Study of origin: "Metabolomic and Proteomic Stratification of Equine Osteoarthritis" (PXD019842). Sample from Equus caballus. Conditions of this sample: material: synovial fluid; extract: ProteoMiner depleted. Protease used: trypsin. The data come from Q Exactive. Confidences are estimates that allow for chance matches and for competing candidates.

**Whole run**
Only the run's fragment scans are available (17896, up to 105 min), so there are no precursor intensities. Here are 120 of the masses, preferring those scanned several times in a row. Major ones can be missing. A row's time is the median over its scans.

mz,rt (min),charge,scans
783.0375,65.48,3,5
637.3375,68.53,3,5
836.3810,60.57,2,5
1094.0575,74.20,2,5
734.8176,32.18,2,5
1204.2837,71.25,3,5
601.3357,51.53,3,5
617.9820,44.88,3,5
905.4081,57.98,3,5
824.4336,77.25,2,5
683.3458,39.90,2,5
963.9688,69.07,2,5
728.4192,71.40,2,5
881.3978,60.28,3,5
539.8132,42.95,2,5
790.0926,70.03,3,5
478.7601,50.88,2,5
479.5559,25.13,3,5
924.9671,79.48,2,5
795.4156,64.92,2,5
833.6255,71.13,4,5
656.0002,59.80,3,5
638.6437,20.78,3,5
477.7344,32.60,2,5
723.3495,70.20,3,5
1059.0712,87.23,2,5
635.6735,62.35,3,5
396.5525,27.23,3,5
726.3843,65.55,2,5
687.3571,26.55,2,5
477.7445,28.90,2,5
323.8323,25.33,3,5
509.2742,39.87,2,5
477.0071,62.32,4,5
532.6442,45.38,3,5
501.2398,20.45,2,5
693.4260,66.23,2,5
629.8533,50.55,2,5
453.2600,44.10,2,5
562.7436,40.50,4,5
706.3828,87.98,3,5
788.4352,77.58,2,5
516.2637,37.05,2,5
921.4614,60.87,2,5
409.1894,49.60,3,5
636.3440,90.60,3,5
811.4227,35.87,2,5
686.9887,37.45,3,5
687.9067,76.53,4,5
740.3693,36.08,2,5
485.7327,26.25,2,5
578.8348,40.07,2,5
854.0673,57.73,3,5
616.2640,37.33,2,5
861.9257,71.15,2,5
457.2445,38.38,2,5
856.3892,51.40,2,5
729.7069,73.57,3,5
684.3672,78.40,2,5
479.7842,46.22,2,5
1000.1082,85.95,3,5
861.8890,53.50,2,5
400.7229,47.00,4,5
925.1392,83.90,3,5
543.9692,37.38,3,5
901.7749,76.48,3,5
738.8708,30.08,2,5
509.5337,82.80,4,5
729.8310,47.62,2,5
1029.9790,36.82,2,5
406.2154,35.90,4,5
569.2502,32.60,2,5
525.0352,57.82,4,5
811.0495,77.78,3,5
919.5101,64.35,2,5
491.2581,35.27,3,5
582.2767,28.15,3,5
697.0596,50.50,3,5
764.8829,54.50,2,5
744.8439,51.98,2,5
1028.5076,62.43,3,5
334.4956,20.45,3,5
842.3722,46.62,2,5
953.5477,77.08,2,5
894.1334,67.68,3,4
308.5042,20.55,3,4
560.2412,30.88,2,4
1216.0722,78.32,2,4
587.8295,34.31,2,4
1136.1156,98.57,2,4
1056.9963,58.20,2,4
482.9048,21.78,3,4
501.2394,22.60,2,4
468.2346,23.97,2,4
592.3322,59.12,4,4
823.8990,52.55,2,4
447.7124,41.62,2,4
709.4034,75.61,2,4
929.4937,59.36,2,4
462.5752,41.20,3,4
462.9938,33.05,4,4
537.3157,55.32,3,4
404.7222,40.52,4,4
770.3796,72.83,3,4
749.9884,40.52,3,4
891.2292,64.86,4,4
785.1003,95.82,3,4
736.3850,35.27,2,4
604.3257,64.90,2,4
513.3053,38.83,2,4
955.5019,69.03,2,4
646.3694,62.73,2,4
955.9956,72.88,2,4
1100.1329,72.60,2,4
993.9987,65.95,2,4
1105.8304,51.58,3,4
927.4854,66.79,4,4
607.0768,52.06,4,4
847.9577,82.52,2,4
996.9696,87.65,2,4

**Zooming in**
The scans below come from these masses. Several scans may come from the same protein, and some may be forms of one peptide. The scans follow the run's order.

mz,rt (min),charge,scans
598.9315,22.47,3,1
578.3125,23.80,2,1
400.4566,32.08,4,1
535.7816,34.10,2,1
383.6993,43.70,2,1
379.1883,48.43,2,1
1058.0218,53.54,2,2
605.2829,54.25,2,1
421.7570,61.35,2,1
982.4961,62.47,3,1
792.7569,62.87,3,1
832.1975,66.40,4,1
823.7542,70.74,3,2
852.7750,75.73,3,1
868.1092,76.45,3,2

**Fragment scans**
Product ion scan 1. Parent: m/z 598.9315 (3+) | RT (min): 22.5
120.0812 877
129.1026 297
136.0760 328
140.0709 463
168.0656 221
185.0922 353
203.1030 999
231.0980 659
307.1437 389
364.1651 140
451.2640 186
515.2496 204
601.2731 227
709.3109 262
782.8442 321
Peptide: TEFSEGDNHDRTVC(+57.02)K
Certainty: 0.90
Alternative assignments: none
Source protein: Clusterin (CLU, Q29482)
Annotated peaks: {"307.1437": "y2", "515.2496": "y8 2+", "601.2731": "y10 2+", "709.3109": "y12 2+", "782.8442": "y13 2+", "231.0980": "b2", "129.1026": "y1-H2O", "203.1030": "a2", "120.0812": "imm(F)"}

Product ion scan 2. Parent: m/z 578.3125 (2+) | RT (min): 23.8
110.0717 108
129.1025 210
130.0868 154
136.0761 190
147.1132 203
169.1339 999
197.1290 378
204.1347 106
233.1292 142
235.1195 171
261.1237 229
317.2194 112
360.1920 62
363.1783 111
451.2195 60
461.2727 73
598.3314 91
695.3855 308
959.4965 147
Peptide: PVYTPHQSVK
Certainty: 0.99
Alternative assignments: none
Source protein: Complement C5 (C5, A0A9L0RMF3)
Annotated peaks: {"147.1132": "y1", "461.2727": "y4", "598.3314": "y5", "695.3855": "y6", "959.4965": "y8", "197.1290": "b2", "360.1920": "b3", "129.1025": "y1-H2O", "130.0868": "y1-NH3", "169.1339": "a2", "235.1195": "int(PH)", "363.1783": "int(PHQ)", "110.0717": "imm(H)", "136.0761": "imm(Y)"}

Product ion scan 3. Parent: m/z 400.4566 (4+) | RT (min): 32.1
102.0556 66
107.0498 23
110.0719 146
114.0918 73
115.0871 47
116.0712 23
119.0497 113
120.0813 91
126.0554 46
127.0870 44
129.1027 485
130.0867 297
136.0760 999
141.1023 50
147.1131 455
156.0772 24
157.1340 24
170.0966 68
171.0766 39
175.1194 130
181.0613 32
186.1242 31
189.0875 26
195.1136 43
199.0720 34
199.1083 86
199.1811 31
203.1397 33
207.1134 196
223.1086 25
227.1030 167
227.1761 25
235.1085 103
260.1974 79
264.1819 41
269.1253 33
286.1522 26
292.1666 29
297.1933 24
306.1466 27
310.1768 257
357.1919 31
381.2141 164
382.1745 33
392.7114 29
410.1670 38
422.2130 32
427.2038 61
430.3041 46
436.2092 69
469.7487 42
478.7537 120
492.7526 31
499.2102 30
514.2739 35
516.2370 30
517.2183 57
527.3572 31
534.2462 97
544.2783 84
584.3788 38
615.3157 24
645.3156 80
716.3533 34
Peptide: ERAC(+57.02)KPEIAYAYK
Certainty: 0.99
Alternative assignments: none
Source protein: Complement C5 (C5, A0A9L0RMF3)
Annotated peaks: {"147.1131": "y1", "310.1768": "y2", "381.2141": "y3", "544.2783": "y4", "615.3157": "y5", "286.1522": "b2", "357.1919": "b3", "517.2183": "b4", "645.3156": "b5", "436.2092": "b7 2+", "492.7526": "b8 2+", "129.1027": "y1-H2O", "130.0867": "y1-NH3", "292.1666": "y2-H2O", "269.1253": "b2-NH3", "499.2102": "b4-H2O", "427.2038": "b7-H2O 2+", "102.0556": "a1", "199.1083": "int(PE-CO)", "207.1134": "int(AY-CO)", "227.1030": "int(PE)", "235.1085": "int(AY)", "306.1466": "int(AYA)", "136.0760": "imm(Y)"}

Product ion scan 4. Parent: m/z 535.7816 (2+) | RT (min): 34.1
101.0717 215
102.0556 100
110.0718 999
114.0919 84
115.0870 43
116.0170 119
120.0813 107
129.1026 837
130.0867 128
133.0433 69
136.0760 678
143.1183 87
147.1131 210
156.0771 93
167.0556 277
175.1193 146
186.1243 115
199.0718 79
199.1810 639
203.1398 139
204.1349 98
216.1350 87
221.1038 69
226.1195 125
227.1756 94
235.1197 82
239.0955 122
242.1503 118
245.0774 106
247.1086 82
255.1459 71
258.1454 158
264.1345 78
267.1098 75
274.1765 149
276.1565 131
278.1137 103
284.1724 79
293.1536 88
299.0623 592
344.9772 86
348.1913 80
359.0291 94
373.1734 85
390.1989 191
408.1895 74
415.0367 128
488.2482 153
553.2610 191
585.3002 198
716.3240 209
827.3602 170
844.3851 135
Peptide: LIQYYNEK
Certainty: 0.99
Alternative assignments: none
Source protein: Timeless circadian regulator (APOF, F7B504)
Annotated peaks: {"147.1131": "y1", "276.1565": "y2", "390.1989": "y3", "553.2610": "y4", "716.3240": "y5", "844.3851": "y6", "227.1756": "b2", "129.1026": "y1-H2O", "130.0867": "y1-NH3", "258.1454": "y2-H2O", "373.1734": "y3-NH3", "827.3602": "y6-NH3", "199.1810": "a2", "101.0717": "imm(Q)", "102.0556": "imm(E)", "136.0760": "imm(Y)"}

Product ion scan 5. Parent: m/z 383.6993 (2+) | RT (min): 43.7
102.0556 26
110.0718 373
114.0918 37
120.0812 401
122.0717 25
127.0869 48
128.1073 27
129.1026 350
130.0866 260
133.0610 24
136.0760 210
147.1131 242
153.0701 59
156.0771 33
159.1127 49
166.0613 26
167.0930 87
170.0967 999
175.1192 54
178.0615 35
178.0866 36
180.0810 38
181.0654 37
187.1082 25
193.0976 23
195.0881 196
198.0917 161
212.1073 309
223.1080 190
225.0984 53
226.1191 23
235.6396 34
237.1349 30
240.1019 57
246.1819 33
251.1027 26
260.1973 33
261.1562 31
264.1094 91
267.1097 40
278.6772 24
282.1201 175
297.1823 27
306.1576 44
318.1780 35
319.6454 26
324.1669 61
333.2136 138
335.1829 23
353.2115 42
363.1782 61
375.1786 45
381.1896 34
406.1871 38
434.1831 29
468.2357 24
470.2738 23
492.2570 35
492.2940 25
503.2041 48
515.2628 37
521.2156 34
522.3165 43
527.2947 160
Peptide: no confident match

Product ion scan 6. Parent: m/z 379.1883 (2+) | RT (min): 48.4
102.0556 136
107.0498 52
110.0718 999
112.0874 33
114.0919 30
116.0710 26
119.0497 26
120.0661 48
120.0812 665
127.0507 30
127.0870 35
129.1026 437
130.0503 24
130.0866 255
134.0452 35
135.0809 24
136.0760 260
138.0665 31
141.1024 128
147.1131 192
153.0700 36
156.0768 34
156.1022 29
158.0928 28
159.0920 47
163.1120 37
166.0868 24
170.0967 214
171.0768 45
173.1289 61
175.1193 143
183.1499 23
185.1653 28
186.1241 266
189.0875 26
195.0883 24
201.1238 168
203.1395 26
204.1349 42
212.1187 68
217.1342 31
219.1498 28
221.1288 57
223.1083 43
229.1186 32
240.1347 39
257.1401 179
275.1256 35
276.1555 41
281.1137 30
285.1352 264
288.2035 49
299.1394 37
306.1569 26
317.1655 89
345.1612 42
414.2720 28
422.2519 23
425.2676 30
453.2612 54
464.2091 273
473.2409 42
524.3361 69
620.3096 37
Peptide: unknown

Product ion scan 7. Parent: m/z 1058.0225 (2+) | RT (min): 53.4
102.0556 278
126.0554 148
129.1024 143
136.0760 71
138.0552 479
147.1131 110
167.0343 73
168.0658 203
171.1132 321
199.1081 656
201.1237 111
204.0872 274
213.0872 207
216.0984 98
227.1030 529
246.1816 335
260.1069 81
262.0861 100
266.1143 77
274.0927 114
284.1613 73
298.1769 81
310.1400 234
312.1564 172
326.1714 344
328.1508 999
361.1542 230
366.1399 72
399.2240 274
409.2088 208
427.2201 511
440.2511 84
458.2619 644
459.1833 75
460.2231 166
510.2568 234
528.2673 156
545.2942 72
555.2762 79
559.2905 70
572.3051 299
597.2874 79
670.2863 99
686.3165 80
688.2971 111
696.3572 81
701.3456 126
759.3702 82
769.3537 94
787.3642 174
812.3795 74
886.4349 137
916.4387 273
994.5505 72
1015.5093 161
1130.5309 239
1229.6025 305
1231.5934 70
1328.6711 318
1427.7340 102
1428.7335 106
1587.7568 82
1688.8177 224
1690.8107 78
Peptide: TPEVTC(+57.02)VVVDVSQENPDVK
Certainty: 0.99
Alternative assignments: none
Source protein: Immunoglobulin heavy constant mu (IGHM, A0A3Q2I9S7)
Annotated peaks: {"147.1131": "y1", "246.1816": "y2", "458.2619": "y4", "572.3051": "y5", "701.3456": "y6", "916.4387": "y8", "1015.5093": "y9", "1130.5309": "y10", "1229.6025": "y11", "1328.6711": "y12", "1427.7340": "y13", "1587.7568": "y14", "1688.8177": "y15", "199.1081": "b2", "328.1508": "b3", "427.2201": "b4", "528.2673": "b5", "688.2971": "b6", "787.3642": "b7", "886.4349": "b8", "129.1024": "y1-H2O", "440.2511": "y4-H2O", "555.2762": "y5-NH3", "812.3795": "y7-NH3", "310.1400": "b3-H2O", "409.2088": "b4-H2O", "510.2568": "b5-H2O", "670.2863": "b6-H2O", "769.3537": "b7-H2O", "171.1132": "a2", "399.2240": "a4", "759.3702": "a7", "201.1237": "int(VT)", "213.0872": "int(PD)", "216.0984": "int(SQ)", "227.1030": "int(PE)", "260.1069": "int(C(+57.02)V)", "262.0861": "int(TC(+57.02))", "312.1564": "int(PDV)", "326.1714": "int(PEV)", "361.1542": "int(VTC(+57.02))", "459.1833": "int(SQEN)", "460.2231": "int(VTC(+57.02)V)", "686.3165": "int(PEVTC(+57.02)V)", "102.0556": "imm(E)", "1428.7335": "y13 M+1"}

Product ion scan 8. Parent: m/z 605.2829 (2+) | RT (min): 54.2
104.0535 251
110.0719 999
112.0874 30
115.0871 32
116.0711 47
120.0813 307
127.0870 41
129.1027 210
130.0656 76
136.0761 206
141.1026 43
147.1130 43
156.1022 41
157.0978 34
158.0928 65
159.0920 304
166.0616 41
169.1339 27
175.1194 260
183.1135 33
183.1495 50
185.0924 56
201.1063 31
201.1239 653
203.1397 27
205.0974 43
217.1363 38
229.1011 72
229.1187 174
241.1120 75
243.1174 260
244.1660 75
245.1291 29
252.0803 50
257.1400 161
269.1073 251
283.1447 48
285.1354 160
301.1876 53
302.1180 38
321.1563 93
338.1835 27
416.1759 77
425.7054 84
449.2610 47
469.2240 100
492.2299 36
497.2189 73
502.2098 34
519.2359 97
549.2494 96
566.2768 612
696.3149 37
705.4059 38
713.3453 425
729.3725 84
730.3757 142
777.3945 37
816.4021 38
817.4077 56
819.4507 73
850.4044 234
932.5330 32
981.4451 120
Peptide: N(+0.98)IMHFPMYR
Certainty: 0.98
Alternative assignments: none
Source protein: Clusterin (CLU, Q29482)
Annotated peaks: {"175.1194": "y1", "338.1835": "y2", "469.2240": "y3", "566.2768": "y4", "713.3453": "y5", "850.4044": "y6", "425.7054": "y6 2+", "981.4451": "y7", "229.1187": "b2", "497.2189": "b4", "158.0928": "y1-NH3", "321.1563": "y2-NH3", "549.2494": "y4-NH3", "696.3149": "y5-NH3", "201.1239": "a2", "201.1063": "int(PM-CO)", "229.1011": "int(PM)", "241.1120": "int(MH-CO)", "245.1291": "int(FP)", "257.1400": "int(HF-CO)", "269.1073": "int(MH)", "285.1354": "int(HF)", "416.1759": "int(MHF)", "104.0535": "imm(M)", "110.0719": "imm(H)", "112.0874": "imm(R-NH3)", "120.0813": "imm(F)", "136.0761": "imm(Y)"}

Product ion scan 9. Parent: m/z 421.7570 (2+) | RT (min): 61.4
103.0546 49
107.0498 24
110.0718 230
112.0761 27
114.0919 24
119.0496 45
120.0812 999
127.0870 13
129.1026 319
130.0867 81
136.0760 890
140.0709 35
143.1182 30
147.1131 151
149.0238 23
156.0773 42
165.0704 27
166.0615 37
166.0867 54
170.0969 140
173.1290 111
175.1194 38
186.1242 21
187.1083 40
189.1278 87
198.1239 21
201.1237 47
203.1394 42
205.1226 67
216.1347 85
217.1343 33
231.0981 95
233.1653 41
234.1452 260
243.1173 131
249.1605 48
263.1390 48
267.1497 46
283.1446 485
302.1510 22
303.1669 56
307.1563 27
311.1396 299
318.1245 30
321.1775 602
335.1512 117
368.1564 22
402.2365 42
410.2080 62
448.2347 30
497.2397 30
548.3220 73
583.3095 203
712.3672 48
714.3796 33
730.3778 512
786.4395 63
Peptide: no confident match

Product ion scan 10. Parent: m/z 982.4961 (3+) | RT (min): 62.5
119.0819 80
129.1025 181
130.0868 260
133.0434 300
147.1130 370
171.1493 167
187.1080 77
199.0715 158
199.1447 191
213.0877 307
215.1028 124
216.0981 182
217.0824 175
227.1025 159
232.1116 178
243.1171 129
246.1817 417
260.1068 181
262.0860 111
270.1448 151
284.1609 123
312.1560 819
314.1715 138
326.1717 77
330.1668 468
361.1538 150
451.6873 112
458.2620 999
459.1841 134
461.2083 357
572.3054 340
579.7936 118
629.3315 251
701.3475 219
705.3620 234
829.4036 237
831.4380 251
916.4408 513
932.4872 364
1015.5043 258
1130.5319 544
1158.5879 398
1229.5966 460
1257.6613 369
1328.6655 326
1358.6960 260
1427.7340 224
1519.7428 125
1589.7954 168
Compared with scan 7, this peptide measures about 830.44 Da heavier. The peaks in common include scan 7's y5, y6, y8, y9, y10, y11, y12 and y13. Shifted by that mass: scan 7's b3 to 1158.5879 (b10 here), b4 to 1257.6613 (b11 here), b5 to 1358.6960 (b12 here).
Peptide: DTLMITRTPEVTC(+57.02)VVVDVSQENPDVK
Certainty: 0.99
Alternative assignments: none
Source protein: Immunoglobulin heavy constant mu (IGHM, A0A3Q2I9S7)
Annotated peaks: {"147.1130": "y1", "246.1817": "y2", "458.2620": "y4", "572.3054": "y5", "701.3475": "y6", "829.4036": "y7", "916.4408": "y8", "1015.5043": "y9", "1130.5319": "y10", "1229.5966": "y11", "1328.6655": "y12", "1427.7340": "y13", "217.0824": "b2", "330.1668": "b3", "461.2083": "b4", "831.4380": "b7", "932.4872": "b8", "1158.5879": "b10", "579.7936": "b10 2+", "1257.6613": "b11", "629.3315": "b11 2+", "1358.6960": "b12", "129.1025": "y1-H2O", "130.0868": "y1-NH3", "705.3620": "y13-H2O 2+", "199.0715": "b2-H2O", "312.1560": "b3-H2O", "171.1493": "int(VV-CO)", "187.1080": "int(VS)", "199.1447": "int(VV)", "213.0877": "int(PD)", "215.1028": "int(VD)", "216.0981": "int(SQ)", "227.1025": "int(PE)", "232.1116": "int(C(+57.02)V-CO)", "260.1068": "int(C(+57.02)V)", "262.0860": "int(TC(+57.02))", "314.1715": "int(VVD)", "326.1717": "int(PEV)", "361.1538": "int(VTC(+57.02))", "459.1841": "int(SQEN)", "133.0434": "imm(C(cam))"}

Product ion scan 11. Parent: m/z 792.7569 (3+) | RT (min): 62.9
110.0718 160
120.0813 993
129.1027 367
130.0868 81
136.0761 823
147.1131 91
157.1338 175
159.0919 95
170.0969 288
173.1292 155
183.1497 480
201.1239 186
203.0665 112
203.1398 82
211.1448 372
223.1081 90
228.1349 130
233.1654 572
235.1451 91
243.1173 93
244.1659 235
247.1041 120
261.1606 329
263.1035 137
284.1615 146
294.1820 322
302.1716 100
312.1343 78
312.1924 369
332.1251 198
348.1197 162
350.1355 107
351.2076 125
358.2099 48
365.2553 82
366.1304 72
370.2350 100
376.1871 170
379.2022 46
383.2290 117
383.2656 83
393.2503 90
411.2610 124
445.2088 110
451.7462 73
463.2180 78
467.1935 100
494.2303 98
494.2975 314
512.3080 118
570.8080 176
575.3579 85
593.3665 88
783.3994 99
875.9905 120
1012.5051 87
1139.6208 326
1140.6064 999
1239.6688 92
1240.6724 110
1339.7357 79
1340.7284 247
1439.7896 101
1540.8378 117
Peptide: LFDSYPITVTVPEVVSRN(+0.98)NPK
Certainty: 0.85
Alternative assignments: LFDSYPITVTVPEVVSRNN(+0.98)PK - 0.05
Source protein: Clusterin (CLU, Q29482)
Annotated peaks for the leading candidate: {"147.1131": "y1", "244.1659": "y2", "358.2099": "y3", "1140.6064": "y10", "570.8080": "y10 2+", "1239.6688": "y11", "1340.7284": "y12", "1439.7896": "y13", "1540.8378": "y14", "875.9905": "y16 2+", "261.1606": "b2", "376.1871": "b3", "463.2180": "b4", "129.1027": "y1-H2O", "130.0868": "y1-NH3", "445.2088": "b4-H2O", "233.1654": "a2", "173.1292": "int(TV-CO)", "183.1497": "int(PI-CO)", "201.1239": "int(TV)", "203.0665": "int(DS)", "211.1448": "int(PI)", "263.1035": "int(FD)", "284.1615": "int(TVT-H2O)", "294.1820": "int(PIT-H2O)", "302.1716": "int(TVT)", "312.1924": "int(PIT)", "332.1251": "int(FDS-H2O)", "348.1197": "int(DSY-H2O)", "350.1355": "int(FDS)", "366.1304": "int(DSY)", "411.2610": "int(PITV)", "512.3080": "int(PITVT)", "120.0813": "imm(F)", "136.0761": "imm(Y)", "1240.6724": "y11 M+1"}

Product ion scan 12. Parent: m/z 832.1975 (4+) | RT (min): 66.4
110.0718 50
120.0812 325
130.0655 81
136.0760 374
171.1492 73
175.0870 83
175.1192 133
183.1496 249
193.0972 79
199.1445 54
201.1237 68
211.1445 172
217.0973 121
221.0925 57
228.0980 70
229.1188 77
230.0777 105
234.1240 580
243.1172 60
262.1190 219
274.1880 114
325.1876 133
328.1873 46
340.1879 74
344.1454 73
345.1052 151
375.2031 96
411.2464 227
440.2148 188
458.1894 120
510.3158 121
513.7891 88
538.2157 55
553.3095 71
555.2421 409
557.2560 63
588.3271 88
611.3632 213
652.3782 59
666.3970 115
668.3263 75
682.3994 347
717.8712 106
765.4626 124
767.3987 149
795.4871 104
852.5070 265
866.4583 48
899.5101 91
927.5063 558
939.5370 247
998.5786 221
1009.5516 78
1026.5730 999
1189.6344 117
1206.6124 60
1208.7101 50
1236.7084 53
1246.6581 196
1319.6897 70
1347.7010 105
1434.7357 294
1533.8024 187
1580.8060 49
Peptide: NFIGRPLEVPLNDDLVVSTGYSSGLATVHVR
Certainty: 0.98
Alternative assignments: none
Source protein: Complement C5 (C5, A0A9L0RMF3)
Annotated peaks: {"175.1192": "y1", "274.1880": "y2", "411.2464": "y3", "510.3158": "y4", "611.3632": "y5", "682.3994": "y6", "795.4871": "y7", "852.5070": "y8", "939.5370": "y9", "1189.6344": "y11", "1246.6581": "y12", "1347.7010": "y13", "1434.7357": "y14", "717.8712": "y14 2+", "1533.8024": "y15", "767.3987": "y15 2+", "262.1190": "b2", "375.2031": "b3", "588.3271": "b5", "927.5063": "b8", "1026.5730": "b9", "513.7891": "b9 2+", "1236.7084": "b11", "1580.8060": "b14", "1009.5516": "b9-NH3", "553.3095": "b10-H2O 2+", "234.1240": "a2", "899.5101": "a8", "998.5786": "a9", "1208.7101": "a11", "171.1492": "int(VV-CO)", "183.1496": "int(PL-CO)", "193.0972": "int(GY-CO)", "199.1445": "int(VV)", "201.1237": "int(TV)", "211.1445": "int(PL)", "221.0925": "int(GY)", "229.1188": "int(EV)", "230.0777": "int(ND)", "325.1876": "int(PLN)", "328.1873": "int(DLV)", "340.1879": "int(PLE)", "344.1454": "int(DDL)", "345.1052": "int(NDD)", "440.2148": "int(PLND)", "458.1894": "int(LNDD)", "555.2421": "int(PLNDD)", "668.3263": "int(PLNDDL)", "110.0718": "imm(H)", "120.0812": "imm(F)", "136.0760": "imm(Y)"}

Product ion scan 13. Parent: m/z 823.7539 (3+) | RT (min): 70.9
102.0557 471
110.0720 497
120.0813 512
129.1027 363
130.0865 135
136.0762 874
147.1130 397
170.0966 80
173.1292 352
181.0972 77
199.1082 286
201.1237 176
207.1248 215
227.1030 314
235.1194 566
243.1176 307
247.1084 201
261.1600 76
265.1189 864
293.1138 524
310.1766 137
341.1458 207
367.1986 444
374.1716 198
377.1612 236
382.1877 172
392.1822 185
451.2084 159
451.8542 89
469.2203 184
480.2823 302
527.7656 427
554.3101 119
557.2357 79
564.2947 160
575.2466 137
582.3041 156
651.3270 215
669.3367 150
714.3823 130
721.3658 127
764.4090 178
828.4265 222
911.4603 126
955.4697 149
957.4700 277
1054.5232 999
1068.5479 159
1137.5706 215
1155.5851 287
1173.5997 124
Peptide: EYVLPHFSISIEPENSFIGYK
Certainty: 0.99
Alternative assignments: none
Source protein: Complement C5 (C5, A0A9L0RMF3)
Annotated peaks: {"147.1130": "y1", "310.1766": "y2", "367.1986": "y3", "480.2823": "y4", "714.3823": "y6", "828.4265": "y7", "957.4700": "y8", "1054.5232": "y9", "527.7656": "y9 2+", "293.1138": "b2", "392.1822": "b3", "1173.5997": "b10", "129.1027": "y1-H2O", "130.0865": "y1-NH3", "374.1716": "b3-H2O", "721.3658": "b6-H2O", "955.4697": "b8-H2O", "1068.5479": "b9-H2O", "1155.5851": "b10-H2O", "102.0557": "a1", "265.1189": "a2", "173.1292": "int(SI-CO)", "199.1082": "int(EP-CO)", "201.1237": "int(SI)", "207.1248": "int(PH-CO)", "227.1030": "int(EP)", "235.1194": "int(PH)", "261.1600": "int(FI)", "341.1458": "int(PEN)", "382.1877": "int(PHF)", "469.2203": "int(PHFS)", "575.2466": "int(PENSF)", "582.3041": "int(PHFSI)", "669.3367": "int(PHFSIS)", "110.0720": "imm(H)", "120.0813": "imm(F)", "136.0762": "imm(Y)"}

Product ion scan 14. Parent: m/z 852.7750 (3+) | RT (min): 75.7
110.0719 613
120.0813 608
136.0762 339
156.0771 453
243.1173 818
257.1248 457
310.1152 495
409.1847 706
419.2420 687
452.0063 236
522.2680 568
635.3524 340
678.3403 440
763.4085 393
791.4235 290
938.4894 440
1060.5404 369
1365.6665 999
Peptide: DGHVILQLDSIPSNEFLC(+57.02)VPFR
Certainty: 0.90
Alternative assignments: none
Source protein: Complement C5 (C5, A0A9L0RMF3)
Annotated peaks: {"419.2420": "y3", "678.3403": "y5", "791.4235": "y6", "938.4894": "y7", "1365.6665": "y11", "310.1152": "b3", "409.1847": "b4", "522.2680": "b5", "635.3524": "b6", "763.4085": "b7", "1060.5404": "b10-H2O", "110.0719": "imm(H)", "120.0813": "imm(F)"}

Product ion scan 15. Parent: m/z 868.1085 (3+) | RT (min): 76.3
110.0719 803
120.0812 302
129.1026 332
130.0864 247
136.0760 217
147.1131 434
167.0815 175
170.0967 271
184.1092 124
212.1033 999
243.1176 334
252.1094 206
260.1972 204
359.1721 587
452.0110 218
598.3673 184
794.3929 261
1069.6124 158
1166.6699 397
Peptide: PNFLNC(+57.02)YVSGFHPPEIEIDLLK
Certainty: 0.90
Alternative assignments: none
Source protein: Beta-2-microglobulin (B2M, P30441)
Annotated peaks: {"147.1131": "y1", "260.1972": "y2", "1069.6124": "y9", "1166.6699": "y10", "212.1033": "b2", "359.1721": "b3", "129.1026": "y1-H2O", "130.0864": "y1-NH3", "184.1092": "a2", "110.0719": "imm(H)", "120.0812": "imm(F)", "136.0760": "imm(Y)"}

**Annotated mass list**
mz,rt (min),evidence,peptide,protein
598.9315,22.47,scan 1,TEFSEGDNHDRTVC(+57.02)K,CLU
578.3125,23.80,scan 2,PVYTPHQSVK,Complement C5 (A0A9L0RMF3)
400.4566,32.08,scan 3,ERAC(+57.02)KPEIAYAYK,Complement C5 (A0A9L0RMF3)
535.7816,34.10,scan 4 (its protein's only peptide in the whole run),LIQYYNEK,APOF (rests on one peptide)
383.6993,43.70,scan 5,unassigned,-
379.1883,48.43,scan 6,unassigned,-
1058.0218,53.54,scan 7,TPEVTC(+57.02)VVVDVSQENPDVK,IGHM
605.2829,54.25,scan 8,N(+0.98)IMHFPMYR,CLU
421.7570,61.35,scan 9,unassigned,-
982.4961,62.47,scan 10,DTLMITRTPEVTC(+57.02)VVVDVSQENPDVK,IGHM
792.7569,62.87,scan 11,LFDSYPITVTVPEVVSRN(+0.98)NPK (site uncertain),CLU
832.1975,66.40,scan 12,NFIGRPLEVPLNDDLVVSTGYSSGLATVHVR,Complement C5 (A0A9L0RMF3)
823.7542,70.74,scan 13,EYVLPHFSISIEPENSFIGYK,Complement C5 (A0A9L0RMF3)
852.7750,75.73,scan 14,DGHVILQLDSIPSNEFLC(+57.02)VPFR,Complement C5 (A0A9L0RMF3)
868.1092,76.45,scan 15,PNFLNC(+57.02)YVSGFHPPEIEIDLLK,B2M

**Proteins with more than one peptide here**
- Scans 1, 8 and 11: 3 peptides of Clusterin (CLU, Q29482). These scans cover residues 228-236, 272-286 and 409-429 of its 449 residues.
- Scans 2, 3, 12, 13 and 14: 5 peptides of Complement C5 (C5, A0A9L0RMF3). These scans cover residues 133-142, 221-241, 1332-1362, 1457-1478 and 1550-1562 of its 1679 residues.
- Scans 7 and 10: 2 peptides of Immunoglobulin heavy constant mu (IGHM, A0A3Q2I9S7). These scans cover residues 165-190 of its 453 residues.